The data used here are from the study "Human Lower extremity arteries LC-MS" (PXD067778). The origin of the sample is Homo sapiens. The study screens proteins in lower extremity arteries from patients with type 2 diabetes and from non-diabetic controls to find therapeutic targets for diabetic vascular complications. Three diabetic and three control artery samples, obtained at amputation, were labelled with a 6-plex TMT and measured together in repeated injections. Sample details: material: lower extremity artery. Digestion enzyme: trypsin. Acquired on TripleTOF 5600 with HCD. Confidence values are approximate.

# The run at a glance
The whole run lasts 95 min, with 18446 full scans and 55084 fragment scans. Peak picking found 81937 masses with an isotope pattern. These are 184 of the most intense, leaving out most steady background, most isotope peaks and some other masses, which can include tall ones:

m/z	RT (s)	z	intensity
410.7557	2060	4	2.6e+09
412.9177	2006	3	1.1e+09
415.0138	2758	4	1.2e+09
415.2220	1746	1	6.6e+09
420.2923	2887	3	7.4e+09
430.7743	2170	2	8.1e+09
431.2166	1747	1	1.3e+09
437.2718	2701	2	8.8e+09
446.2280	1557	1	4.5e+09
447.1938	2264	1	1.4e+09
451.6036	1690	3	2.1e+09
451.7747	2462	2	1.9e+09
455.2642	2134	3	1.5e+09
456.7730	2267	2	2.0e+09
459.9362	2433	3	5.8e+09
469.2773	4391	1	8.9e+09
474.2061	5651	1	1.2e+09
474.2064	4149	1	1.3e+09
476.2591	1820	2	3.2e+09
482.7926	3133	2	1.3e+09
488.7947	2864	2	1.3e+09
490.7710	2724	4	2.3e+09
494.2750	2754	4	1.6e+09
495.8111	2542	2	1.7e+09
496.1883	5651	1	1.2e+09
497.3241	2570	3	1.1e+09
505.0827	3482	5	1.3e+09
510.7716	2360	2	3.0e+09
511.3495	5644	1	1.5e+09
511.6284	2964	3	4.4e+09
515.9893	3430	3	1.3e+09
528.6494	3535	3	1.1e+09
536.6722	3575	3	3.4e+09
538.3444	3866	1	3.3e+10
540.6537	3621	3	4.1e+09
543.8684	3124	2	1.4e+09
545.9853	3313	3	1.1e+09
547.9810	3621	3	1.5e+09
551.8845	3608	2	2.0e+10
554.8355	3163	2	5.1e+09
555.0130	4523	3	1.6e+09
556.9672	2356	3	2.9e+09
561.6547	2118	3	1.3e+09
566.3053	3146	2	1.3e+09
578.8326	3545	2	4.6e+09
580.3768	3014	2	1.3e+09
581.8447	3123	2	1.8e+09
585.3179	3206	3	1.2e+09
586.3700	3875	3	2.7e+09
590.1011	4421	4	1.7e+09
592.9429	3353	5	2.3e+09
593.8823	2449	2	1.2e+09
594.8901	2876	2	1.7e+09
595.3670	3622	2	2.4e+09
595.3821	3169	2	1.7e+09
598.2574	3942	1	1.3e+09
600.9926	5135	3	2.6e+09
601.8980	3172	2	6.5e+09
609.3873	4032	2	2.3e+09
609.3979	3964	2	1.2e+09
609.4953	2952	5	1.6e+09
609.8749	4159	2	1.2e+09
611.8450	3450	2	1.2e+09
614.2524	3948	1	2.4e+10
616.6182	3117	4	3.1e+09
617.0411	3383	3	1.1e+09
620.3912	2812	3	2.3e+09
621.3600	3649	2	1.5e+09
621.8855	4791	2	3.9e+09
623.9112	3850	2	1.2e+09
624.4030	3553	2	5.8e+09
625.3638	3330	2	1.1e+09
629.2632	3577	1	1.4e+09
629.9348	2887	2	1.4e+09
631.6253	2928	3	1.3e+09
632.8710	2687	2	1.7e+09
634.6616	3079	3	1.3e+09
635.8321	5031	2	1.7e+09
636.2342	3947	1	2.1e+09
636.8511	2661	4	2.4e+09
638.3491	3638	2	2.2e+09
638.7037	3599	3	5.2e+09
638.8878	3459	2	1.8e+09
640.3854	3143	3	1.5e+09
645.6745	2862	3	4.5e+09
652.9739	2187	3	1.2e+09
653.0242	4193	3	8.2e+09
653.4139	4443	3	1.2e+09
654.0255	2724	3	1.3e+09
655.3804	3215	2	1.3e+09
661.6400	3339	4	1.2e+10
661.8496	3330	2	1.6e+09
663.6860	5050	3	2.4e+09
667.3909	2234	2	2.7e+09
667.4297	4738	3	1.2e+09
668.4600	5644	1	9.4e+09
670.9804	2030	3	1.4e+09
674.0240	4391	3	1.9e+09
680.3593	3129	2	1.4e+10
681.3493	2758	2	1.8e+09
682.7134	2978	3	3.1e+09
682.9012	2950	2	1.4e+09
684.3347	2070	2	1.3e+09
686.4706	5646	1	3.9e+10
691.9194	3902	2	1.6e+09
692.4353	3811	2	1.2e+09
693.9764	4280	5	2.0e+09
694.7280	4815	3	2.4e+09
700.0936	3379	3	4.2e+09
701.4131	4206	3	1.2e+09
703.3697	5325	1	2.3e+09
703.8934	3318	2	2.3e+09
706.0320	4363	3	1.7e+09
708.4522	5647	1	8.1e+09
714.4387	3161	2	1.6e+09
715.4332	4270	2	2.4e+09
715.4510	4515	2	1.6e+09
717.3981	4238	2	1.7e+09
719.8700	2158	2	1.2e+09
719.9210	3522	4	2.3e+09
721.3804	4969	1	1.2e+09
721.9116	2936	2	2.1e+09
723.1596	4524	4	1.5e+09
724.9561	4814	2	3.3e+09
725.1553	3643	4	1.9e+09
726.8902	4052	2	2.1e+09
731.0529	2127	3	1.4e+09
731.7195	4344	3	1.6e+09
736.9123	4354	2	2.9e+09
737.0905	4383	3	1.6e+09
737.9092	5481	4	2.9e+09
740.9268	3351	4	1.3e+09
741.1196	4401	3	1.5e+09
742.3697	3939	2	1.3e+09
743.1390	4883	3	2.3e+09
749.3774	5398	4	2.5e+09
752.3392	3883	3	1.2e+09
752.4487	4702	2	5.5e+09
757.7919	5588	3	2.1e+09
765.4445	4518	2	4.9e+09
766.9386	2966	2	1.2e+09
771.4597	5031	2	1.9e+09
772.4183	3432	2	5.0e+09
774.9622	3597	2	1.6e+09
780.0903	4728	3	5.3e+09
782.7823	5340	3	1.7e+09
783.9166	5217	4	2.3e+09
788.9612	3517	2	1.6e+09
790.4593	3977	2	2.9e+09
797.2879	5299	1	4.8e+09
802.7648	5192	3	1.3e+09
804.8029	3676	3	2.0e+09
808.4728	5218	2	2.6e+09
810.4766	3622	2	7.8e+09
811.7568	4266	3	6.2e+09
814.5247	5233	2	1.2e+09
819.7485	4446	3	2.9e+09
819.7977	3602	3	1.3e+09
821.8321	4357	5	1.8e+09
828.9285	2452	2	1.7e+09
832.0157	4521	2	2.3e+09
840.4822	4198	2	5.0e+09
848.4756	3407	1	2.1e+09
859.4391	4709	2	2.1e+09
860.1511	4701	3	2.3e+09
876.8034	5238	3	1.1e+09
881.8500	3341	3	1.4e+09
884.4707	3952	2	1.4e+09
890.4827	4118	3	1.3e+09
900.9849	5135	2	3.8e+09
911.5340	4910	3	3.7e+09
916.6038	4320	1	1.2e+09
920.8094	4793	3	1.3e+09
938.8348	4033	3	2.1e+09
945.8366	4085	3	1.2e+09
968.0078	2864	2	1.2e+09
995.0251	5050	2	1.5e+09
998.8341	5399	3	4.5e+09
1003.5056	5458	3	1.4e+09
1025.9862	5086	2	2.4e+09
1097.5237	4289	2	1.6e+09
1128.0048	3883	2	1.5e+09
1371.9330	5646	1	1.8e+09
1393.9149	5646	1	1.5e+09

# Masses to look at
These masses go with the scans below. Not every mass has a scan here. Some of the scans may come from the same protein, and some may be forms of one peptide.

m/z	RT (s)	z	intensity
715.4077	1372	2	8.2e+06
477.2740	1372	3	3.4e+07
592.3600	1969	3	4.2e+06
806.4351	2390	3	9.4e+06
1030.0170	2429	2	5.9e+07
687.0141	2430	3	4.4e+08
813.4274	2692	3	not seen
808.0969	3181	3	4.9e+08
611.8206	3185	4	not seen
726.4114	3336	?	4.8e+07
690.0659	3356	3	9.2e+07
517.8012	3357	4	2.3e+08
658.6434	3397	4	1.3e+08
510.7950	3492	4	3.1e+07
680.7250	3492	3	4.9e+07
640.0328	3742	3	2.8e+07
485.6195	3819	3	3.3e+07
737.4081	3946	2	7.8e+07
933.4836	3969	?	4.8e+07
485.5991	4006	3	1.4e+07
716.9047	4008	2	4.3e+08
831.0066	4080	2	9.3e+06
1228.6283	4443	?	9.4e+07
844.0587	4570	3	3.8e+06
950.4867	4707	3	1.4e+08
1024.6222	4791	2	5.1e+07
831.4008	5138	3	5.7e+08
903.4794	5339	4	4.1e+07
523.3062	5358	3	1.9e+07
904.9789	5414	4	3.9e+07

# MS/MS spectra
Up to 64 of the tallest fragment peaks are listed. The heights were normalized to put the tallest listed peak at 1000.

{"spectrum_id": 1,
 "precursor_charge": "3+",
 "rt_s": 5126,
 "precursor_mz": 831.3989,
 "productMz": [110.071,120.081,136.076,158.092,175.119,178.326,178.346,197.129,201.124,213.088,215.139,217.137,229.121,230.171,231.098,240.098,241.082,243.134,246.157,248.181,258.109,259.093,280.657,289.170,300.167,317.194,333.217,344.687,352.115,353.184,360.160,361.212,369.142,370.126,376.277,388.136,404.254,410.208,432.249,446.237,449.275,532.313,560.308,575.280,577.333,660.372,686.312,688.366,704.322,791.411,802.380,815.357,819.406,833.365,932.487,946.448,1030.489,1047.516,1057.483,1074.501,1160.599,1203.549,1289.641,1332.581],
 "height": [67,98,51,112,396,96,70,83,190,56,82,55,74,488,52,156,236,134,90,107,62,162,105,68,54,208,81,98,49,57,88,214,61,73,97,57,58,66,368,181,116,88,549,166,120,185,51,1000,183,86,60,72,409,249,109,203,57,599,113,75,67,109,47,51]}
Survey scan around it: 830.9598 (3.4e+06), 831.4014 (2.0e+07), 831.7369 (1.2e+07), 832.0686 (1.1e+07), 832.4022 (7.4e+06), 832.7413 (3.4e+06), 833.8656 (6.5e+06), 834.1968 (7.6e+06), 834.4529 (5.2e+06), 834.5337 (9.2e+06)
Suggested sequence: [+229.1629]-MAQQMLDLEEQLEEEEAAR
Est. probability: 0.99
Marked peaks:
y1 175.119
y2 246.157
y3 317.194
y4 446.237
y5 575.280
y6 704.322
y7 833.365
y8 946.448
y9 1074.501
y10 1203.549
y11 1332.581
b1 361.212
b2 432.249
b3 560.308
b4 688.366
b5 819.406
b6 932.487
b7 1047.516
b8 1160.599
b9 1289.641
y1-NH3 158.092
y3-NH3 300.167
y6-H2O 686.312
y7-H2O 815.357
y9-NH3 1057.483
b5-NH3 802.380
b7-NH3 1030.489
a1 333.217
a2 404.254
a3 532.313
a4 660.372
a5 791.411
internal-LE-CO 215.139
internal-EE-CO 231.098
internal-EQ-H2O 240.098
internal-EE-H2O 241.082
internal-LE 243.134
internal-EQ 258.109
internal-EE 259.093
internal-MLD 360.160
internal-EEE-H2O 370.126
internal-EEE 388.136
intact tag 230.171

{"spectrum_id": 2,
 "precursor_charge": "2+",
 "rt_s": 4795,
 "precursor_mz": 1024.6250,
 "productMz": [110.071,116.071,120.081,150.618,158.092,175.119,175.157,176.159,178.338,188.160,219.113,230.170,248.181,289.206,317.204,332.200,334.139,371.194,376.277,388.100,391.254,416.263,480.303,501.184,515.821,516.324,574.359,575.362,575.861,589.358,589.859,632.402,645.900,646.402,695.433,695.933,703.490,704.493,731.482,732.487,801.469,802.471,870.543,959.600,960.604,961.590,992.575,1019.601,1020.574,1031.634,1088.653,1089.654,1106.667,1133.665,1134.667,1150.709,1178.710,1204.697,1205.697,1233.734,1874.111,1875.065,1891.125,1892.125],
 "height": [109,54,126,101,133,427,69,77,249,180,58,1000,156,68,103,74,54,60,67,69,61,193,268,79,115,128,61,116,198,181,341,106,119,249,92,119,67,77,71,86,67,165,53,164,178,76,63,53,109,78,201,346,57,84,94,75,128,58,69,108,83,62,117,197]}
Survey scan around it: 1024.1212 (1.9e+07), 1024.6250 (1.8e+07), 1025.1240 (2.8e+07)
Suggested sequence: [+229.1629]-SGK[+229.1629]LDAFLVLEQLR isolated at M+1
Est. probability: 0.99
Marked peaks:
y1 175.119
y3 416.263
y7 870.543
y9 1088.653
b1 317.204
b3 731.482
b5 959.600
b7^2 589.358
b8^2 645.900
b9^2 695.433
y1-NH3 158.092
a1 289.206
a3 703.490
internal-AFL 332.200
internal-DAF 334.139
internal-LEQ 371.194
F immonium 120.081
intact tag 230.170
b7^2 isotope 589.859
b8^2 isotope 646.402
b9^2 isotope 695.933
a3 isotope 704.493
b3 isotope 732.487
b5 isotope 960.604
y9 isotope 1089.654

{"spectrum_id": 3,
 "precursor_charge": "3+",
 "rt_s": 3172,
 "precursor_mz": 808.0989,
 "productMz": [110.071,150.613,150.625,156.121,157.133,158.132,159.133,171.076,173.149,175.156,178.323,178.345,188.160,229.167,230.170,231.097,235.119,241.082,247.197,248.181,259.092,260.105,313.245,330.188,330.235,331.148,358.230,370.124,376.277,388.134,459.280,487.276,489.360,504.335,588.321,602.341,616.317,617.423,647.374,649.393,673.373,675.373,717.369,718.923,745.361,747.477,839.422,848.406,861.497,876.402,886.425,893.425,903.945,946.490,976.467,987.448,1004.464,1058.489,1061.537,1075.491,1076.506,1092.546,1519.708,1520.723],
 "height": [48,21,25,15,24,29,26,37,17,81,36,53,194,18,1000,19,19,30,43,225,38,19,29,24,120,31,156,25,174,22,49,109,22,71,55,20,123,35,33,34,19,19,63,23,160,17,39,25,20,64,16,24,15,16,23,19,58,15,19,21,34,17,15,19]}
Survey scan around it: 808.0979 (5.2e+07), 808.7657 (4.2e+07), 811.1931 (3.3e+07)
Suggested sequence: [+229.1629]-QEEEMQAK[+229.1629]EDELQK[+229.1629]
Est. probability: 0.99
Marked peaks:
y1 376.277
y2 504.335
y3 617.423
y5 861.497
b1 358.230
b2 487.276
b3 616.317
b4 745.361
b5 876.402
b6 1004.464
b7 1075.491
a1 330.235
a2 459.280
a3 588.321
a4 717.369
a5 848.406
a6 976.467
internal-MQA 331.148
internal-K[+229.1629]ED 602.341
internal-AK[+229.1629]ED 673.373
intact tag 230.170

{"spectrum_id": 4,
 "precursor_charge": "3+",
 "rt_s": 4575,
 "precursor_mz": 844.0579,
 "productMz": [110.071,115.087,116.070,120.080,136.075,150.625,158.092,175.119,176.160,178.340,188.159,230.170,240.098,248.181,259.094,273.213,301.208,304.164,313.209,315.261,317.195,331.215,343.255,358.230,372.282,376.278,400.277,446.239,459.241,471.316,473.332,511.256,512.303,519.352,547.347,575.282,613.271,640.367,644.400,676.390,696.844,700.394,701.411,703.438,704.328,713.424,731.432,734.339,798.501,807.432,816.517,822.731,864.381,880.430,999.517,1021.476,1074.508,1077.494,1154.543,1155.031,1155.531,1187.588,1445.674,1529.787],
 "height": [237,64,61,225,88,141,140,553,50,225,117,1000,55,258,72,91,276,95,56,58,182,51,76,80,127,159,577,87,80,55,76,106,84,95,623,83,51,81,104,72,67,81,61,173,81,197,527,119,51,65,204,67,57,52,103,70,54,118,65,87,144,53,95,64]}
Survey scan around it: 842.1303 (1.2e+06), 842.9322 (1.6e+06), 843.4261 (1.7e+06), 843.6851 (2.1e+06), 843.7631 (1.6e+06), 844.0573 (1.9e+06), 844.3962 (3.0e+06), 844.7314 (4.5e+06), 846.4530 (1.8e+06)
Relative to scan 1, the neutral mass is about 37.98 Da heavier. Recurring here: that scan's y1, y3, y4, y5, y6 and y9.
Suggested sequence: [+229.1629]-M[+15.9949]AQQMLDLEEQLEEEEAAR + a sodium ion in place of a proton (+21.982 Da) (site open)
Est. probability: 0.60
Alternative assignments: [+229.1629]-MAQQM[+15.9949]LDLEEQLEEEEAAR and a sodium ion in place of a proton (+21.982 Da), position not fixed by the fragments (0.25)
Marked peaks (best match):
y1 175.119
y3 317.195
y4 446.239
y5 575.282
y6 704.328
y9 1074.508
y10^2 613.271
y12^2 734.339
y18^2 1077.494
y1-NH3 158.092
b3-CH4SO 512.303
b4-CH4SO 640.367
b7-CH4SO 999.517
parent-CH4SO^3 822.731
intact tag 230.170

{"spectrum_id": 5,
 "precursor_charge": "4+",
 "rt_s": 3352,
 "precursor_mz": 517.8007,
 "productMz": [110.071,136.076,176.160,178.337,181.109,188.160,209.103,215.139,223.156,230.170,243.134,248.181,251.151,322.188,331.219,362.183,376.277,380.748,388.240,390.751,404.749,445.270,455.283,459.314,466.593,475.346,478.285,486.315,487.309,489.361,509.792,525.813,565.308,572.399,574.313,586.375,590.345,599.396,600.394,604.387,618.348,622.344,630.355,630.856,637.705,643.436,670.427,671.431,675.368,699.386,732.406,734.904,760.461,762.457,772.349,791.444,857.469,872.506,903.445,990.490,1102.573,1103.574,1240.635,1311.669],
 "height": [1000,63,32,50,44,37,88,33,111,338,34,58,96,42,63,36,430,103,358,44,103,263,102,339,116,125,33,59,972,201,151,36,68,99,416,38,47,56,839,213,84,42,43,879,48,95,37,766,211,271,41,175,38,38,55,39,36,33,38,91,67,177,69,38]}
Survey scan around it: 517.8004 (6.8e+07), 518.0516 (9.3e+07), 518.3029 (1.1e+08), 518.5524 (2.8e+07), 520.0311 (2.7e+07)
Suggested sequence: [+229.1629]-TGVLAHLEEERDLK[+229.1629]
Est. probability: 0.99
Marked peaks:
y1 376.277
y2 489.361
y3 604.387
y4^2 380.748
y5^2 445.270
y6^2 509.792
y7^2 574.313
y8^2 630.856
y9^2 699.386
y9^3 466.593
y10^2 734.904
y11^2 791.444
b1 331.219
b2 388.240
b3 487.309
b4 600.394
b5 671.431
b6^2 404.749
b8^2 525.813
y3-H2O 586.375
y5-NH3 872.506
y7-H2O^2 565.308
y8-NH3^2 622.344
a3 459.314
a4 572.399
a5 643.436
internal-AH-CO 181.109
internal-AH 209.103
internal-LE-CO 215.139
internal-HL-CO 223.156
internal-LE 243.134
internal-HL 251.151
internal-LAH 322.188
H immonium 110.071
intact tag 230.170

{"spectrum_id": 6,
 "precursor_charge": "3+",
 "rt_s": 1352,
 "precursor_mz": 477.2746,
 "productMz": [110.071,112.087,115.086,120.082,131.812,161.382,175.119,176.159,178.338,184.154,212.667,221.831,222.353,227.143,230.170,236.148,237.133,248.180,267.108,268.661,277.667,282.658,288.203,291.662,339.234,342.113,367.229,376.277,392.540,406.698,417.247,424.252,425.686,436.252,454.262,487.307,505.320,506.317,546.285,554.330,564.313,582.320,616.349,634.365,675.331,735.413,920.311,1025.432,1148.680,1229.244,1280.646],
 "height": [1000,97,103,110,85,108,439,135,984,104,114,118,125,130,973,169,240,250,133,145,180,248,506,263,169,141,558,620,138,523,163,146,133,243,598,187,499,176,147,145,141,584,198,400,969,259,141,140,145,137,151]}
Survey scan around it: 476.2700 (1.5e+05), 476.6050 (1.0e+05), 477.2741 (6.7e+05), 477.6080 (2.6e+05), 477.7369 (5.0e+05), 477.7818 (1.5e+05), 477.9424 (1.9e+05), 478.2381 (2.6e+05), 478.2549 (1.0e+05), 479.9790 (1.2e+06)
Suggested sequence: [+229.1629]-HSQLTEEK[+229.1629]
Est. probability: 0.99
Marked peaks:
y1 376.277
y2 505.320
y3 634.365
y4 735.413
b1 367.229
b2 454.262
b3 582.320
b3^2 291.662
y2-H2O 487.307
y3-H2O 616.349
b2-H2O 436.252
b3-H2O 564.313
b3-H2O^2 282.658
a1 339.234
a3 554.330
H immonium 110.071
intact tag 230.170

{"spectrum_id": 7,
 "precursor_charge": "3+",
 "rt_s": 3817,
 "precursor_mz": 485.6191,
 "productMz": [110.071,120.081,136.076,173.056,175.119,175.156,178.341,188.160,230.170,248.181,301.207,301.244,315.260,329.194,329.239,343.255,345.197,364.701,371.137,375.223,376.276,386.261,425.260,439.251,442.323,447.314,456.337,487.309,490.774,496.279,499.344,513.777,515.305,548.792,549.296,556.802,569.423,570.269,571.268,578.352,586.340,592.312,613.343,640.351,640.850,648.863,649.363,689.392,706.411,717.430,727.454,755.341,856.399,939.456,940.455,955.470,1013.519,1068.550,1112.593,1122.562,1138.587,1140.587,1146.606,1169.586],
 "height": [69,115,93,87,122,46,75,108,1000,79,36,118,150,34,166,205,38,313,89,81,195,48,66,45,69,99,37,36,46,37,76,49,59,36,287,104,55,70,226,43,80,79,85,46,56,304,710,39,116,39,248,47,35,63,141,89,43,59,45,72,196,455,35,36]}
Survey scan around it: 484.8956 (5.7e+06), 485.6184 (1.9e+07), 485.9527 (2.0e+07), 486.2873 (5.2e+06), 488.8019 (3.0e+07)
Suggested sequence: [+229.1629]-IVGLDQMAK[+229.1629] plus a sodium ion in place of a proton (+21.982 Da), site not determined
Est. probability: 0.90
Marked peaks:
y1 376.276
y2 447.314
y3 578.352
y4 706.411
y7 1013.519
y8 1112.593
y8^2 556.802
b1 343.255
b2 442.323
b3 499.344
y4-NH3 689.392
y4-NH3^2 345.197
a1 315.260
intact tag 230.170

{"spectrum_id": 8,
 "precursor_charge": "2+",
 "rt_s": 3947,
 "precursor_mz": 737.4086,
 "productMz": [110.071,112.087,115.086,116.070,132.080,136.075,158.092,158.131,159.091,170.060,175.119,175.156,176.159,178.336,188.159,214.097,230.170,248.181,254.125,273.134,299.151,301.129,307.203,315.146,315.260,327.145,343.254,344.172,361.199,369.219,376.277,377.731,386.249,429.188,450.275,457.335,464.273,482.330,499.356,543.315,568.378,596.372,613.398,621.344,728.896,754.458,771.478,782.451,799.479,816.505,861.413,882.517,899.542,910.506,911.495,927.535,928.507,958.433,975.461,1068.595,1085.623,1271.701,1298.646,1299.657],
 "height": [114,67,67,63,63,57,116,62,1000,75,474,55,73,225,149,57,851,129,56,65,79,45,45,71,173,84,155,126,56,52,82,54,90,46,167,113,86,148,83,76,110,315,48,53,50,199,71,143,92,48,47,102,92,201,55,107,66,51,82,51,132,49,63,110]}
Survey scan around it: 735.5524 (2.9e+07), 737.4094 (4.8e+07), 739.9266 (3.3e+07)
Suggested sequence: [+229.1629]-LRNWQWWR
Est. probability: 0.99
Marked peaks:
y1 175.119
y2 361.199
y5 861.413
y6 975.461
b1 343.254
b2 499.356
b3 613.398
b4 799.479
b5 927.535
b5^2 464.273
y1-NH3 158.092
y2-NH3 344.172
y6-NH3 958.433
b2-NH3 482.330
b3-NH3 596.372
b4-NH3 782.451
b5-NH3 910.506
a1 315.260
a4 771.478
a5 899.542
parent-NH3^2 728.896
internal-NW-CO 273.134
internal-NW 301.129
internal-WQ 315.146
internal-NWQ 429.188
R-NH3 immonium 112.087
W immonium 159.091
intact tag 230.170

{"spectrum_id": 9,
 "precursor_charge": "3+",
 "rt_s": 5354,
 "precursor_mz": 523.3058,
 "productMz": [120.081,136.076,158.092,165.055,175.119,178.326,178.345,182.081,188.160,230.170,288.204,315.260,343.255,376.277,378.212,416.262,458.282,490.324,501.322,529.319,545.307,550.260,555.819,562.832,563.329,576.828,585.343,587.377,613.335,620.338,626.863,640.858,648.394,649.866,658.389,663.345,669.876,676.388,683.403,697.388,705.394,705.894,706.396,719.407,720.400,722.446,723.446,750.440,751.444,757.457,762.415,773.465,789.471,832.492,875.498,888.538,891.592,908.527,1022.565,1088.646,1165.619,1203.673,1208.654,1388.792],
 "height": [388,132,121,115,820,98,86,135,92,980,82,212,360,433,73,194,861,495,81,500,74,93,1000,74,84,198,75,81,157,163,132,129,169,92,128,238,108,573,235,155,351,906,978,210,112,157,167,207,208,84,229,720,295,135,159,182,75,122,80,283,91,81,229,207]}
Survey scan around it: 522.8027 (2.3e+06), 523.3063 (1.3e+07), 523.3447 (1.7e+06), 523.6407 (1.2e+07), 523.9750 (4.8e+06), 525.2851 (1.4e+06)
Suggested sequence: [+229.1629]-LDAFLVLEQLR + a sodium ion in place of a proton (+21.982 Da) (site open)
Est. probability: 0.90
Marked peaks:
y1 175.119
y2 288.204
y3 416.262
y9^2 555.819
y10^2 613.335
b1 343.255
b2 458.282
b3 529.319
b4 676.388
b5 789.471
b6 888.538
y1-NH3 158.092
y4-NH3 550.260
y5-NH3 663.345
y6-NH3 762.415
y7-NH3 875.498
y8-NH3 1022.565
a1 315.260
a3 501.322
a4 648.394
F immonium 120.081
intact tag 230.170

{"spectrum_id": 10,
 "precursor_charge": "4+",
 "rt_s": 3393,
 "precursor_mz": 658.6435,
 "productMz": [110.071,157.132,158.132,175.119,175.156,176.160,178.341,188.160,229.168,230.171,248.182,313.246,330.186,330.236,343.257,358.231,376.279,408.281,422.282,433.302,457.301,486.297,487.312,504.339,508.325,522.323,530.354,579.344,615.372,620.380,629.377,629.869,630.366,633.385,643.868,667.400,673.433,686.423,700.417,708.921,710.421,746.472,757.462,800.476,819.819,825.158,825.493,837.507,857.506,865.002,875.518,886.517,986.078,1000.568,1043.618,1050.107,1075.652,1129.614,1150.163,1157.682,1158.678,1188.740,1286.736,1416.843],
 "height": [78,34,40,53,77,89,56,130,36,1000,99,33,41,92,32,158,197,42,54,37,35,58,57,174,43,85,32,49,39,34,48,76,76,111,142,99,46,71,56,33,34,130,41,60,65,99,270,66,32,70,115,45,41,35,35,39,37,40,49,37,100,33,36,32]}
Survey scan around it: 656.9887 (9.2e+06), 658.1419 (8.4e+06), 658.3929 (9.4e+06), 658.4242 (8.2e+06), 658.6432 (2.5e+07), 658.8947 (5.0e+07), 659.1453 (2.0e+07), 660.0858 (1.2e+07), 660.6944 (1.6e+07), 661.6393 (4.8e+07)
Suggested sequence: [+229.1629]-QQK[+229.1629]AENELK[+229.1629]ELEQK[+229.1629]
Est. probability: 0.99
Marked peaks:
y1 376.279
y2 504.339
y3 633.385
y4 746.472
y5 875.518
y7^2 673.433
b1 358.231
b2 486.297
b3^2 422.282
b5^2 522.323
b6 1157.682
b6^2 579.344
b7 1286.736
b7^2 643.868
b8^2 700.417
b10^3 629.377
y2-NH3 487.312
y3-H2O 615.372
y5-H2O 857.506
y11-NH3^2 886.517
a1 330.236
intact tag 230.171

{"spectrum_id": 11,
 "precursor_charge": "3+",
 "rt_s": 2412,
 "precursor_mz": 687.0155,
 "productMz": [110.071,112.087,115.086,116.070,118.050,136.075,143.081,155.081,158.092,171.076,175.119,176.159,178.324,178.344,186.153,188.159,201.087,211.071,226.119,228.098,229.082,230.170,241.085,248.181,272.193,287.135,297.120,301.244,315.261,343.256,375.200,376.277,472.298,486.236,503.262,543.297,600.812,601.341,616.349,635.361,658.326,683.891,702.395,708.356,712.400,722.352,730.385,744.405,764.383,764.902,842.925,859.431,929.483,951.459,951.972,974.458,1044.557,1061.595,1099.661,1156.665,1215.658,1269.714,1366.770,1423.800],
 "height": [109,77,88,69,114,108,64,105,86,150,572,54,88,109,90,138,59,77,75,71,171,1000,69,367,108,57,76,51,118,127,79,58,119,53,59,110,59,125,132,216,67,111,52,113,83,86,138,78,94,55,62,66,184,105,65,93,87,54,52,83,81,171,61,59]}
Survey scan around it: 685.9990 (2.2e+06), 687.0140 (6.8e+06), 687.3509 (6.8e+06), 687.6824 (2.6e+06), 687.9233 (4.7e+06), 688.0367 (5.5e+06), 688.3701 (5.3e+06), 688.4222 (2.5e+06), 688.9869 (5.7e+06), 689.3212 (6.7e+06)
Suggested sequence: [+229.1629]-LEEEEDRGQQLQAER
Est. probability: 0.99
Marked peaks:
y1 175.119
y3 375.200
y4 503.262
y5 616.349
y6 744.405
y8 929.483
y9^2 543.297
y10^2 600.812
b1 343.256
b2 472.298
b3 601.341
b4 730.385
b5 859.431
b6 974.458
b9^2 658.326
b10^2 722.352
b12^2 842.925
y1-NH3 158.092
y2-NH3 287.135
y4-NH3 486.236
a1 315.261
a4 702.395
R-NH3 immonium 112.087
intact tag 230.170

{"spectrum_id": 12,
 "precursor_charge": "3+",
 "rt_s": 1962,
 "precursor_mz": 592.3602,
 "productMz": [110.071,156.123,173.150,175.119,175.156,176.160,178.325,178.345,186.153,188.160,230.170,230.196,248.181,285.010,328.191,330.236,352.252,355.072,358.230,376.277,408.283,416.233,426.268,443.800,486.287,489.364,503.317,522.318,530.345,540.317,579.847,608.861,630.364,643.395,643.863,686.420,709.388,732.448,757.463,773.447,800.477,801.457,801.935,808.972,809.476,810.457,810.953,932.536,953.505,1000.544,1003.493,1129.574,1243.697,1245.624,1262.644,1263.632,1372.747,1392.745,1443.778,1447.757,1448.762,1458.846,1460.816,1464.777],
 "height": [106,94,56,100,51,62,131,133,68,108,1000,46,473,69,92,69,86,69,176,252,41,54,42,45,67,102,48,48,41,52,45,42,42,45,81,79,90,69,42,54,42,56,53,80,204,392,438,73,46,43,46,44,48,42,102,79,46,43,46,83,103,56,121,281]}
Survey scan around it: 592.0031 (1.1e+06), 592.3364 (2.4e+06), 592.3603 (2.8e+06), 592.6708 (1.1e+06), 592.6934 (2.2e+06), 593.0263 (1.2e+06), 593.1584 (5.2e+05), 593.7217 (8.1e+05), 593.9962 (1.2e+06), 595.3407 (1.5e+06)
Compared with scan 10, this peptide measures about 856.49 Da lighter. Shared peaks include scan 10's b1, b2, b5^2, b7^2 and y1.
Suggested sequence: [+229.1629]-QQK[+229.1629]AENELK[+229.1629]
Est. probability: 0.90
Marked peaks:
y1 376.277
y2 489.364
y4 732.448
y6 932.536
b1 358.230
b2 486.287
b5^2 522.318
b7^2 643.863
a1 330.236
intact tag 230.170

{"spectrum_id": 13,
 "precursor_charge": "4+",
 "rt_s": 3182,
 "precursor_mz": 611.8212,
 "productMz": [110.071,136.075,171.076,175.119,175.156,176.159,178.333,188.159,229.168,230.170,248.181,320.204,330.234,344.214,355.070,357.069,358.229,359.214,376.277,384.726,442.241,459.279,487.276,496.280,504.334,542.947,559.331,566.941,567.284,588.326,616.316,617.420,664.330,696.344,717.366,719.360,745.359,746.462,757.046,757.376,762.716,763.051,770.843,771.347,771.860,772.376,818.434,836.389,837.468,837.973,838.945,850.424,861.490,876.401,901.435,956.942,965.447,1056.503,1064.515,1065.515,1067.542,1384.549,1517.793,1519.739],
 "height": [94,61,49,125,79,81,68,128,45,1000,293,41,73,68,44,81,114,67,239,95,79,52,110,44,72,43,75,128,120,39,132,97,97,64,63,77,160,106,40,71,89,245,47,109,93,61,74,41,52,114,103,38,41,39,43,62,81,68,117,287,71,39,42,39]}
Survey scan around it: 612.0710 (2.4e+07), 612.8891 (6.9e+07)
Against scan 3, this peptide measures about 21.98 Da heavier. Shared peaks include that scan's b1, b2, b3, b4, b5, y1, y2 and y3.
Suggested sequence: [+229.1629]-QEEEMQAK[+229.1629]EDELQK[+229.1629] plus a sodium ion in place of a proton (+21.982 Da), site not determined
Est. probability: 0.90
Marked peaks:
y1 376.277
y2 504.334
y3 617.420
y4^2 384.726
y5^2 442.241
b1 358.229
b2 487.276
b3 616.316
b4 745.359
b5 876.401
a1 330.234
a2 459.279
a3 588.326
a4 717.366
intact tag 230.170

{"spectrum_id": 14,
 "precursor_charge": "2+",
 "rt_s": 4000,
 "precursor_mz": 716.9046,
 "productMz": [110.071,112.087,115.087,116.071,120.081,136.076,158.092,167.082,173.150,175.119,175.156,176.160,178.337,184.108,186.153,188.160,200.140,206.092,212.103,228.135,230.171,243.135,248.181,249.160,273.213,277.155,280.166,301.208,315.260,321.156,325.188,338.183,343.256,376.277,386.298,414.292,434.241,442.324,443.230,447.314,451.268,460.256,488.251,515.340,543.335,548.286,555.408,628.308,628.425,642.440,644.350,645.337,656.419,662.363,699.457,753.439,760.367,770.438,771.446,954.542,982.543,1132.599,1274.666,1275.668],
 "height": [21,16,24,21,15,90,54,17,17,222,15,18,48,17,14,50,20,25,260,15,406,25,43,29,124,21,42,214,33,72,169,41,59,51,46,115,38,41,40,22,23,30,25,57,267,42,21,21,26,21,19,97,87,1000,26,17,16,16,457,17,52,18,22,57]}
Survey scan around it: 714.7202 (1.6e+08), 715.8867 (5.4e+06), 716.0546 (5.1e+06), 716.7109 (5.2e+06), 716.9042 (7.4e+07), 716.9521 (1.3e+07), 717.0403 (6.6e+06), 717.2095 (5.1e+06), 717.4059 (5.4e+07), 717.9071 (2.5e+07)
Suggested sequence: [+229.1629]-ALELDPNLYR
Est. probability: 0.99
Marked peaks:
y1 175.119
y2 338.183
y3 451.268
y5 662.363
y9 1132.599
b1 301.208
b2 414.292
b3 543.335
b4 656.419
b5 771.446
b7 982.543
y1-NH3 158.092
y2-NH3 321.156
y3-NH3 434.241
y4-NH3 548.286
y5-NH3 645.337
y6-NH3 760.367
b5-H2O 753.439
a1 273.213
a2 386.298
a3 515.340
a4 628.425
a7 954.542
internal-PN-CO 184.108
internal-NL-CO 200.140
internal-PN 212.103
internal-NL 228.135
internal-LE 243.135
internal-LY-CO 249.160
internal-LY 277.155
internal-PNL 325.188
internal-PNLY 488.251
R-NH3 immonium 112.087
Y immonium 136.076
intact tag 230.171

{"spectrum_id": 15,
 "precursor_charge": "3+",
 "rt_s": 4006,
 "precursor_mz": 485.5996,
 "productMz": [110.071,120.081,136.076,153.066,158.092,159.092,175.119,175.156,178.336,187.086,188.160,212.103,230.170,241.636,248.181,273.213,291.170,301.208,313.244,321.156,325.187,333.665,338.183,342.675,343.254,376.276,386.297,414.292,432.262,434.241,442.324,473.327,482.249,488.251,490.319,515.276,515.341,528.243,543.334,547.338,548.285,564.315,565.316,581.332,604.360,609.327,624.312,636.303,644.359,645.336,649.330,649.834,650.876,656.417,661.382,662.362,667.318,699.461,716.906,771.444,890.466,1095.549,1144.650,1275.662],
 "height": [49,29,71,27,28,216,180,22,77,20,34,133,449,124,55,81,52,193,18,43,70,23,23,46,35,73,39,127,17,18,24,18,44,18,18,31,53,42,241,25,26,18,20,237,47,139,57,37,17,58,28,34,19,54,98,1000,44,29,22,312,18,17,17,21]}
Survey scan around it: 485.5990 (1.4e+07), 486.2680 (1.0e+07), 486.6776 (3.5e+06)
Relative to scan 14, the neutral mass is about 21.98 Da heavier. Recurring here: scan 14's b1, b2, b3, b4, y1, y2 and y5.
Suggested sequence: [+229.1629]-ALELDPNLYR with a sodium ion in place of a proton (+21.982 Da); the site is not settled
Est. probability: 0.90
Marked peaks:
y1 175.119
y2 338.183
y5 662.362
b1 301.208
b2 414.292
b3 543.334
b4 656.417
y1-NH3 158.092
y2-NH3 321.156
y3-NH3 434.241
y4-NH3 548.285
y5-NH3 645.336
a1 273.213
a2 386.297
a3 515.341
internal-PN 212.103
internal-PNL 325.187
internal-PNLY 488.251
Y immonium 136.076
intact tag 230.170

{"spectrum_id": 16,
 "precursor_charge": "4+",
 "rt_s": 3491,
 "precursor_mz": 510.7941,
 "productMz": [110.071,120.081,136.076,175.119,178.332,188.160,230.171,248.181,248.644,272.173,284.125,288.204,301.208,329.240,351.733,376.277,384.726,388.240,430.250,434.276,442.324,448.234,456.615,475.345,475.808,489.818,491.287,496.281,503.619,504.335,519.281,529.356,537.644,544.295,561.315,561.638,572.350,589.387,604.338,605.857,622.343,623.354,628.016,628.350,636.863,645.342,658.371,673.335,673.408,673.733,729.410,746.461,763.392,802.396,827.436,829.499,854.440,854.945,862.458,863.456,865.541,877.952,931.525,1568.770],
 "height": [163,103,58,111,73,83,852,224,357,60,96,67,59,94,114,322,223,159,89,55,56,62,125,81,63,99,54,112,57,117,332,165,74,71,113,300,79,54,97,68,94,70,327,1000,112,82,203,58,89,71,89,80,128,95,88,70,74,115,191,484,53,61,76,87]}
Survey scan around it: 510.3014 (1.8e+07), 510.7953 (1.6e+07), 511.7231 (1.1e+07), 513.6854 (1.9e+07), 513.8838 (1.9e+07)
Suggested sequence: [+229.1629]-AENELK[+229.1629]ELEQK[+229.1629] plus a sodium ion in place of a proton (+21.982 Da), site not determined
Est. probability: 0.90
Marked peaks:
y1 376.277
y2 504.335
y4^2 384.726
y7^3 456.615
y9^3 537.644
b1 301.208
b2 430.250
b3 544.295
b4 673.335
b7^2 636.863
b7-NH3^2 628.350
a4 645.342
intact tag 230.171

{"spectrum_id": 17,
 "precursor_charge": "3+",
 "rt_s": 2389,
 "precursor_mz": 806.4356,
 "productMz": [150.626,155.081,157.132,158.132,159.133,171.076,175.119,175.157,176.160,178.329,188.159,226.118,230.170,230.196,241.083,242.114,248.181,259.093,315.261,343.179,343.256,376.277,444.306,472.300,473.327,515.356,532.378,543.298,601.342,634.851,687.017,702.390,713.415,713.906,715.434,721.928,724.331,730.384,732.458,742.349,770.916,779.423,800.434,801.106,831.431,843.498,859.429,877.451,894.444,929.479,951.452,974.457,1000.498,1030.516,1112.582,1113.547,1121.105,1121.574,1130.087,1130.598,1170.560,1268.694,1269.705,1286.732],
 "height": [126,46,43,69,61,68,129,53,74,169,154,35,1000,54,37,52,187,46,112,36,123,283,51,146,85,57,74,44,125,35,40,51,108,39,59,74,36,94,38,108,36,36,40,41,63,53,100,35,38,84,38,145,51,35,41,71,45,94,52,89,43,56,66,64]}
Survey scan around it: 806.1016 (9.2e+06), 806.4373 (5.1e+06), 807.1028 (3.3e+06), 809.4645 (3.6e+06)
Suggested sequence: [+229.1629]-LEEEEDRGQQLQAERK[+229.1629] isolated at M+1
Est. probability: 0.99
Marked peaks:
y1 376.277
y2 532.378
y4 732.458
y9 1286.732
y10^2 721.928
b1 343.256
b2 472.300
b3 601.342
b4 730.384
b5 859.429
b6 974.457
y2-NH3 515.356
y4-NH3 715.434
y5-NH3 843.498
y9-NH3 1269.705
y10-NH3^2 713.415
b8-NH3 1170.560
a1 315.261
a2 444.306
a4 702.390
a5 831.431
parent-NH3^3 800.434
intact tag 230.170

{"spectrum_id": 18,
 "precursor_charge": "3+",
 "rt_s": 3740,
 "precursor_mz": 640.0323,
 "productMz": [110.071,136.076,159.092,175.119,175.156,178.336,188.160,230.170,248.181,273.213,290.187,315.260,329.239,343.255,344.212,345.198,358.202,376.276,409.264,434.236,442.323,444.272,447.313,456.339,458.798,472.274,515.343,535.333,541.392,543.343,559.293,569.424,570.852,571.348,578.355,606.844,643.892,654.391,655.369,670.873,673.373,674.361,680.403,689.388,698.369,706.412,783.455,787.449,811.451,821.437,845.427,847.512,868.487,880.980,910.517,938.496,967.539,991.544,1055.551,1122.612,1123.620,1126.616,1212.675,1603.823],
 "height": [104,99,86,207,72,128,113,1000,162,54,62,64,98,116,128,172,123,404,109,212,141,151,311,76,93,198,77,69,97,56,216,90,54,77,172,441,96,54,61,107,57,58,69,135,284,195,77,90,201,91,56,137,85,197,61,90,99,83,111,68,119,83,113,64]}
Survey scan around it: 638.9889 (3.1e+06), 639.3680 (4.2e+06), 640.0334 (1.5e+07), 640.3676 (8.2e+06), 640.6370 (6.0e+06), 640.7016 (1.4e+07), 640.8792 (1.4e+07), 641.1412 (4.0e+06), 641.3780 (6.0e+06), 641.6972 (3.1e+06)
Relative to scan 7, this peptide measures about 463.24 Da heavier. The peaks in common include scan 7's y1, y2, y3 and y4.
Suggested sequence: [+229.1629]-DVDRIVGLDQMAK[+229.1629]
Est. probability: 0.99
Marked peaks:
y1 376.276
y2 447.313
y3 578.355
y4 706.412
y5 821.437
y7 991.544
y10^2 680.403
y12^2 787.449
b1 345.198
b3 559.293
b4^2 358.202
b9 1212.675
b9^2 606.844
b10^2 670.873
y4-NH3 689.388
b4-NH3 698.369
b5-NH3 811.451
b6-NH3 910.517
b7-NH3 967.539
intact tag 230.170

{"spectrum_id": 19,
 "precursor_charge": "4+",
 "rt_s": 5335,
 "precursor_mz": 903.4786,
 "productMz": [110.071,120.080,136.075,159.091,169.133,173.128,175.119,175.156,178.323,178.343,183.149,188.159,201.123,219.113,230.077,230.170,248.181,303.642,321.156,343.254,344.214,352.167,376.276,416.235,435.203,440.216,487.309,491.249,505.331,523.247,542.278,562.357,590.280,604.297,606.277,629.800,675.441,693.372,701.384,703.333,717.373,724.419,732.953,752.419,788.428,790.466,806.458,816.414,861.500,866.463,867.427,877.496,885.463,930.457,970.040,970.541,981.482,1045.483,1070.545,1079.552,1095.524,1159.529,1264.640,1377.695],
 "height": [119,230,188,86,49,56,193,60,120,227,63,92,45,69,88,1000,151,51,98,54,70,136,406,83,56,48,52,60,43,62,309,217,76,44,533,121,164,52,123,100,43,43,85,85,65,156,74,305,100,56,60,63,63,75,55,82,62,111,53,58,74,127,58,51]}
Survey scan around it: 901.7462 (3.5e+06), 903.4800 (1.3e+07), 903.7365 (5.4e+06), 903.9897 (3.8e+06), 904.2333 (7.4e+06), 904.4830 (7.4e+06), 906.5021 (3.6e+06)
Suggested sequence: [+229.1629]-NM[+15.9949]DPLNDNVTSLLNASSDK[+229.1629]FVADLWK[+229.1629]
Est. probability: 0.99
Marked peaks:
y1 376.276
y2 562.357
y3 675.441
y4 790.466
y5 861.500
y8^2 732.953
y11^2 877.496
y13^2 970.040
b1 344.214
b2 491.249
b3 606.277
b4 703.333
b5 816.414
b6 930.457
b7 1045.483
b8 1159.529
b3-CH4SO 542.278
b5-CH4SO 752.419
b6-CH4SO 866.463
b7-CH4SO 981.482
b8-CH4SO 1095.524
internal-DPLN 440.216
F immonium 120.080
W immonium 159.091
intact tag 230.170
y13^2 isotope 970.541

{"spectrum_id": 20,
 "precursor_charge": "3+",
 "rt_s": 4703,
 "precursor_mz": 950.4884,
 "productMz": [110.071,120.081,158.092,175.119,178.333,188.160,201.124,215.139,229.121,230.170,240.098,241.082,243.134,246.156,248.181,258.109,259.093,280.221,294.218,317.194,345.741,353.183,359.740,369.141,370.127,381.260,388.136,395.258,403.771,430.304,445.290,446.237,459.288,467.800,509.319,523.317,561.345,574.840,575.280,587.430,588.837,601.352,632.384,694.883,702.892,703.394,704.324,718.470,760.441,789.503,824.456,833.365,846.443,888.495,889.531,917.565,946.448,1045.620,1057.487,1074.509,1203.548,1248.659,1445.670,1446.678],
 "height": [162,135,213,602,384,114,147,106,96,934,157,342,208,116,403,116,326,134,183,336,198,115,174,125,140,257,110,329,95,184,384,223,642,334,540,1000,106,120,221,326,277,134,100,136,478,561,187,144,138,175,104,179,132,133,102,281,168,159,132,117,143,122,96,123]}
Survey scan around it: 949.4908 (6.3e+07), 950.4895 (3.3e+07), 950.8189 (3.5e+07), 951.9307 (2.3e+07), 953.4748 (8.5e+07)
Against scan 1, this peptide measures about 357.27 Da heavier. The peaks in common include scan 1's y3, y4, y5, y6, y7, y8, y9 and y10. Shifted by that mass: scan 1's b1 to 718.470 (b2 here), b2 to 789.503 (b3 here), b3 to 917.565 (b4 here), b4 to 1045.620 (b5 here).
Suggested sequence: [+229.1629]-K[+229.1629]MAQQMLDLEEQLEEEEAAR
Est. probability: 0.99
Marked peaks:
y1 175.119
y2 246.156
y3 317.194
y4 446.237
y5 575.280
y6 704.324
y7 833.365
y8 946.448
y9 1074.509
y10 1203.548
y12 1445.670
b1 587.430
b1^2 294.218
b2 718.470
b2^2 359.740
b3 789.503
b3^2 395.258
b4 917.565
b4^2 459.288
b5 1045.620
b5^2 523.317
b6^2 588.837
b8^2 702.892
y1-NH3 158.092
y9-NH3 1057.487
internal-LD-CO 201.124
internal-LE-CO 215.139
internal-LD 229.121
internal-EQ-H2O 240.098
internal-EE-H2O 241.082
internal-LE 243.134
internal-EQ 258.109
internal-EE 259.093
internal-EEE-H2O 370.127
internal-EEE 388.136
intact tag 230.170
b8^2 isotope 703.394
y12 isotope 1446.678

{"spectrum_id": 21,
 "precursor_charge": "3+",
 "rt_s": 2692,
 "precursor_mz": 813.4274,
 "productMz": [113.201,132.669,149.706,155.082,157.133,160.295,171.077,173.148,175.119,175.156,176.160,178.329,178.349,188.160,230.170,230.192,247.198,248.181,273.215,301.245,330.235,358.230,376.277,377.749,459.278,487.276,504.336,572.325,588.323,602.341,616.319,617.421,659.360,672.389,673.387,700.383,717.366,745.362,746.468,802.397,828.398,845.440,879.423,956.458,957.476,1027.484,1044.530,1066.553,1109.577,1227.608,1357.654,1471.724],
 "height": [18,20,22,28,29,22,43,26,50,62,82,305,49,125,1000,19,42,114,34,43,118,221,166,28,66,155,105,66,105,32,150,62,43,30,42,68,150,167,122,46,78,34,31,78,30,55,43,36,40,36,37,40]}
Against scan 3, this peptide measures about 15.99 Da heavier. Shared peaks include scan 3's b1, b2, b3, b4, y1, y2 and y3.
Suggested sequence: [+229.1629]-QEEEM[+15.9949]QAK[+229.1629]EDELQK[+229.1629]
Est. probability: 0.99
Marked peaks:
y1 376.277
y2 504.336
y3 617.421
y4 746.468
b1 358.230
b2 487.276
b3 616.319
b4 745.362
b5-CH4SO 828.398
b6-CH4SO 956.458
a1 330.235
a2 459.278
a3 588.323
a4 717.366
internal-K[+229.1629]ED 602.341
intact tag 230.170

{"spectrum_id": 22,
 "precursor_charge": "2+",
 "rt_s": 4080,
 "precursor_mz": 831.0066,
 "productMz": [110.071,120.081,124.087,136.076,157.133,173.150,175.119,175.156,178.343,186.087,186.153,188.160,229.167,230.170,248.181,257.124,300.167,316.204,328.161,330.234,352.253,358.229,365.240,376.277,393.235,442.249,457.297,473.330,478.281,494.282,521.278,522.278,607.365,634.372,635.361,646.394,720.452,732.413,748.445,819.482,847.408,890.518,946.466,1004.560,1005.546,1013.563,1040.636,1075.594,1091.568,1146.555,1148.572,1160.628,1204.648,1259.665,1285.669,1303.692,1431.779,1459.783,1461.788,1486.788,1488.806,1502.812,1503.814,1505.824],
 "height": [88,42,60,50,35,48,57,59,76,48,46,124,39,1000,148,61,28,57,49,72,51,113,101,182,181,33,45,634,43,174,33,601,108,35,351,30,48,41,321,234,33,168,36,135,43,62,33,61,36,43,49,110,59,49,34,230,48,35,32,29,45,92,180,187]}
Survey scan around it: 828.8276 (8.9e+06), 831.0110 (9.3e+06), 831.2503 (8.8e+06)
Suggested sequence: [+229.1629]-YEILAANAIPK[+229.1629]
Est. probability: 0.99
Marked peaks:
y1 376.277
y2 473.330
b1 393.235
b2 522.278
b3 635.361
b4 748.445
b5 819.482
b6 890.518
b7 1004.560
b8 1075.594
a1 365.240
a2 494.282
a3 607.365
a4 720.452
internal-AN 186.087
internal-AAN 257.124
internal-AANA 328.161
Y immonium 136.076
intact tag 230.170

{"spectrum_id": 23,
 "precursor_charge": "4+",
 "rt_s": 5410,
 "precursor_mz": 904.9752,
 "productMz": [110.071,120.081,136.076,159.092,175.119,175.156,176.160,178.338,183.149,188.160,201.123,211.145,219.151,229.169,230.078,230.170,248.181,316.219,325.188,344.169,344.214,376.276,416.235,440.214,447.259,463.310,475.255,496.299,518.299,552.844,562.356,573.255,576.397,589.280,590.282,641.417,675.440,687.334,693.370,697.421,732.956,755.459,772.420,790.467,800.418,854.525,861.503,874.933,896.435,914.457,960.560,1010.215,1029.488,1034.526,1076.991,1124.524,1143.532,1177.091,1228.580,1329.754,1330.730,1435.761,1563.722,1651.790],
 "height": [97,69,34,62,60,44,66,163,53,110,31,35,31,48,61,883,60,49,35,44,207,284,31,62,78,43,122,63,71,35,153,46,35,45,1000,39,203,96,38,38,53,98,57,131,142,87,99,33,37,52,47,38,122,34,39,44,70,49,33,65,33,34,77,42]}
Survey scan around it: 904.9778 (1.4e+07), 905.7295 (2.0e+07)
Against scan 19, this peptide measures about 5.99 Da heavier. The peaks in common include scan 19's b1, y1, y2, y3, y4, y5 and y8^2.
Suggested sequence: [+229.1629]-NMDPLNDNVTSLLNASSDK[+229.1629]FVADLWK[+229.1629], carrying a sodium ion in place of a proton (+21.982 Da) at an undetermined site
Est. probability: 0.90
Marked peaks:
y1 376.276
y2 562.356
y3 675.440
y4 790.467
y5 861.503
y8^2 732.956
b1 344.214
b2 475.255
b3 590.282
b4 687.334
b5 800.418
b6 914.457
b7 1029.488
b8 1143.532
b3-NH3 573.255
a1 316.219
a2 447.259
a5 772.420
internal-PL-CO 183.149
internal-VT 201.123
internal-PL 211.145
internal-ND 230.078
internal-PLN 325.188
internal-DPLN 440.214
F immonium 120.081
W immonium 159.092
intact tag 230.170

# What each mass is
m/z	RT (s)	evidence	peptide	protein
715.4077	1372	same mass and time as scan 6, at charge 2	[+229.1629]-HSQLTEEK[+229.1629]	MYH11
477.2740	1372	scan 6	[+229.1629]-HSQLTEEK[+229.1629]	MYH11
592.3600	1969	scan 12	[+229.1629]-QQK[+229.1629]AENELK[+229.1629]	MYH11
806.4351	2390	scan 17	[+229.1629]-LEEEEDRGQQLQAERK[+229.1629] isolated at M+1	MYH11
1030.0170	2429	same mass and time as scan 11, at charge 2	[+229.1629]-LEEEEDRGQQLQAER	MYH11
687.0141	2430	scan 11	[+229.1629]-LEEEEDRGQQLQAER	MYH11
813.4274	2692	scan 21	[+229.1629]-QEEEM[+15.9949]QAK[+229.1629]EDELQK[+229.1629]	MYH11
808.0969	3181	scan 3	[+229.1629]-QEEEMQAK[+229.1629]EDELQK[+229.1629]	MYH11
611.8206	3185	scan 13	[+229.1629]-QEEEMQAK[+229.1629]EDELQK[+229.1629] plus a sodium ion in place of a proton (+21.982 Da), site not determined	MYH11
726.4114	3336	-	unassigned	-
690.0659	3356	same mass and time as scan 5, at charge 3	[+229.1629]-TGVLAHLEEERDLK[+229.1629]	MYH11
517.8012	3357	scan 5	[+229.1629]-TGVLAHLEEERDLK[+229.1629]	MYH11
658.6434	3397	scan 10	[+229.1629]-QQK[+229.1629]AENELK[+229.1629]ELEQK[+229.1629]	MYH11
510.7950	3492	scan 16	[+229.1629]-AENELK[+229.1629]ELEQK[+229.1629] plus a sodium ion in place of a proton (+21.982 Da), site not determined	MYH11
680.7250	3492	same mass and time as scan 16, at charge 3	[+229.1629]-AENELK[+229.1629]ELEQK[+229.1629] with a sodium ion in place of a proton (+21.982 Da); the site is not settled	MYH11
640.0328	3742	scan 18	[+229.1629]-DVDRIVGLDQMAK[+229.1629]	MYH11
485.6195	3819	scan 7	[+229.1629]-IVGLDQMAK[+229.1629] with a sodium ion in place of a proton (+21.982 Da); the site is not settled	MYH11
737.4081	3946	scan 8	[+229.1629]-LRNWQWWR	MYH11 (or a close relative)
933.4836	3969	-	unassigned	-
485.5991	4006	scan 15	[+229.1629]-ALELDPNLYR + a sodium ion in place of a proton (+21.982 Da) (site open)	MYH11 (or a close relative)
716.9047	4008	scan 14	[+229.1629]-ALELDPNLYR	MYH11 (or a close relative)
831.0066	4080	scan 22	[+229.1629]-YEILAANAIPK[+229.1629]	MYH11
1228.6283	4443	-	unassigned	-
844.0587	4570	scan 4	[+229.1629]-M[+15.9949]AQQMLDLEEQLEEEEAAR and a sodium ion in place of a proton (+21.982 Da), position not fixed by the fragments (site uncertain)	MYH11
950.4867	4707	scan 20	[+229.1629]-K[+229.1629]MAQQMLDLEEQLEEEEAAR	MYH11
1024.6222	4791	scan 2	[+229.1629]-SGK[+229.1629]LDAFLVLEQLR isolated at M+1	MYH11
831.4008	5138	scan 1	[+229.1629]-MAQQMLDLEEQLEEEEAAR	MYH11
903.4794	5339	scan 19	[+229.1629]-NM[+15.9949]DPLNDNVTSLLNASSDK[+229.1629]FVADLWK[+229.1629]	MYH11
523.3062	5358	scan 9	[+229.1629]-LDAFLVLEQLR + a sodium ion in place of a proton (+21.982 Da) (site open)	MYH11
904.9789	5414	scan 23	[+229.1629]-NMDPLNDNVTSLLNASSDK[+229.1629]FVADLWK[+229.1629] + a sodium ion in place of a proton (+21.982 Da) (site open)	MYH11

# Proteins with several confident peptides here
- Scans 1, 2, 3, 4, 5, 6, 7, 8, 9, 10, 11, 12, 13, 14, 15, 16, 17, 18, 19, 20, 21, 22 and 23: 18 peptides of Myosin-11 (MYH11, P35749). These scans cover residues 595-633, 687-700, 728-738, 753-762, 772-785, 829-836, 850-863, 868-889 and 931-966 of its 1972 residues. 2 of the peptides could also come from a close relative.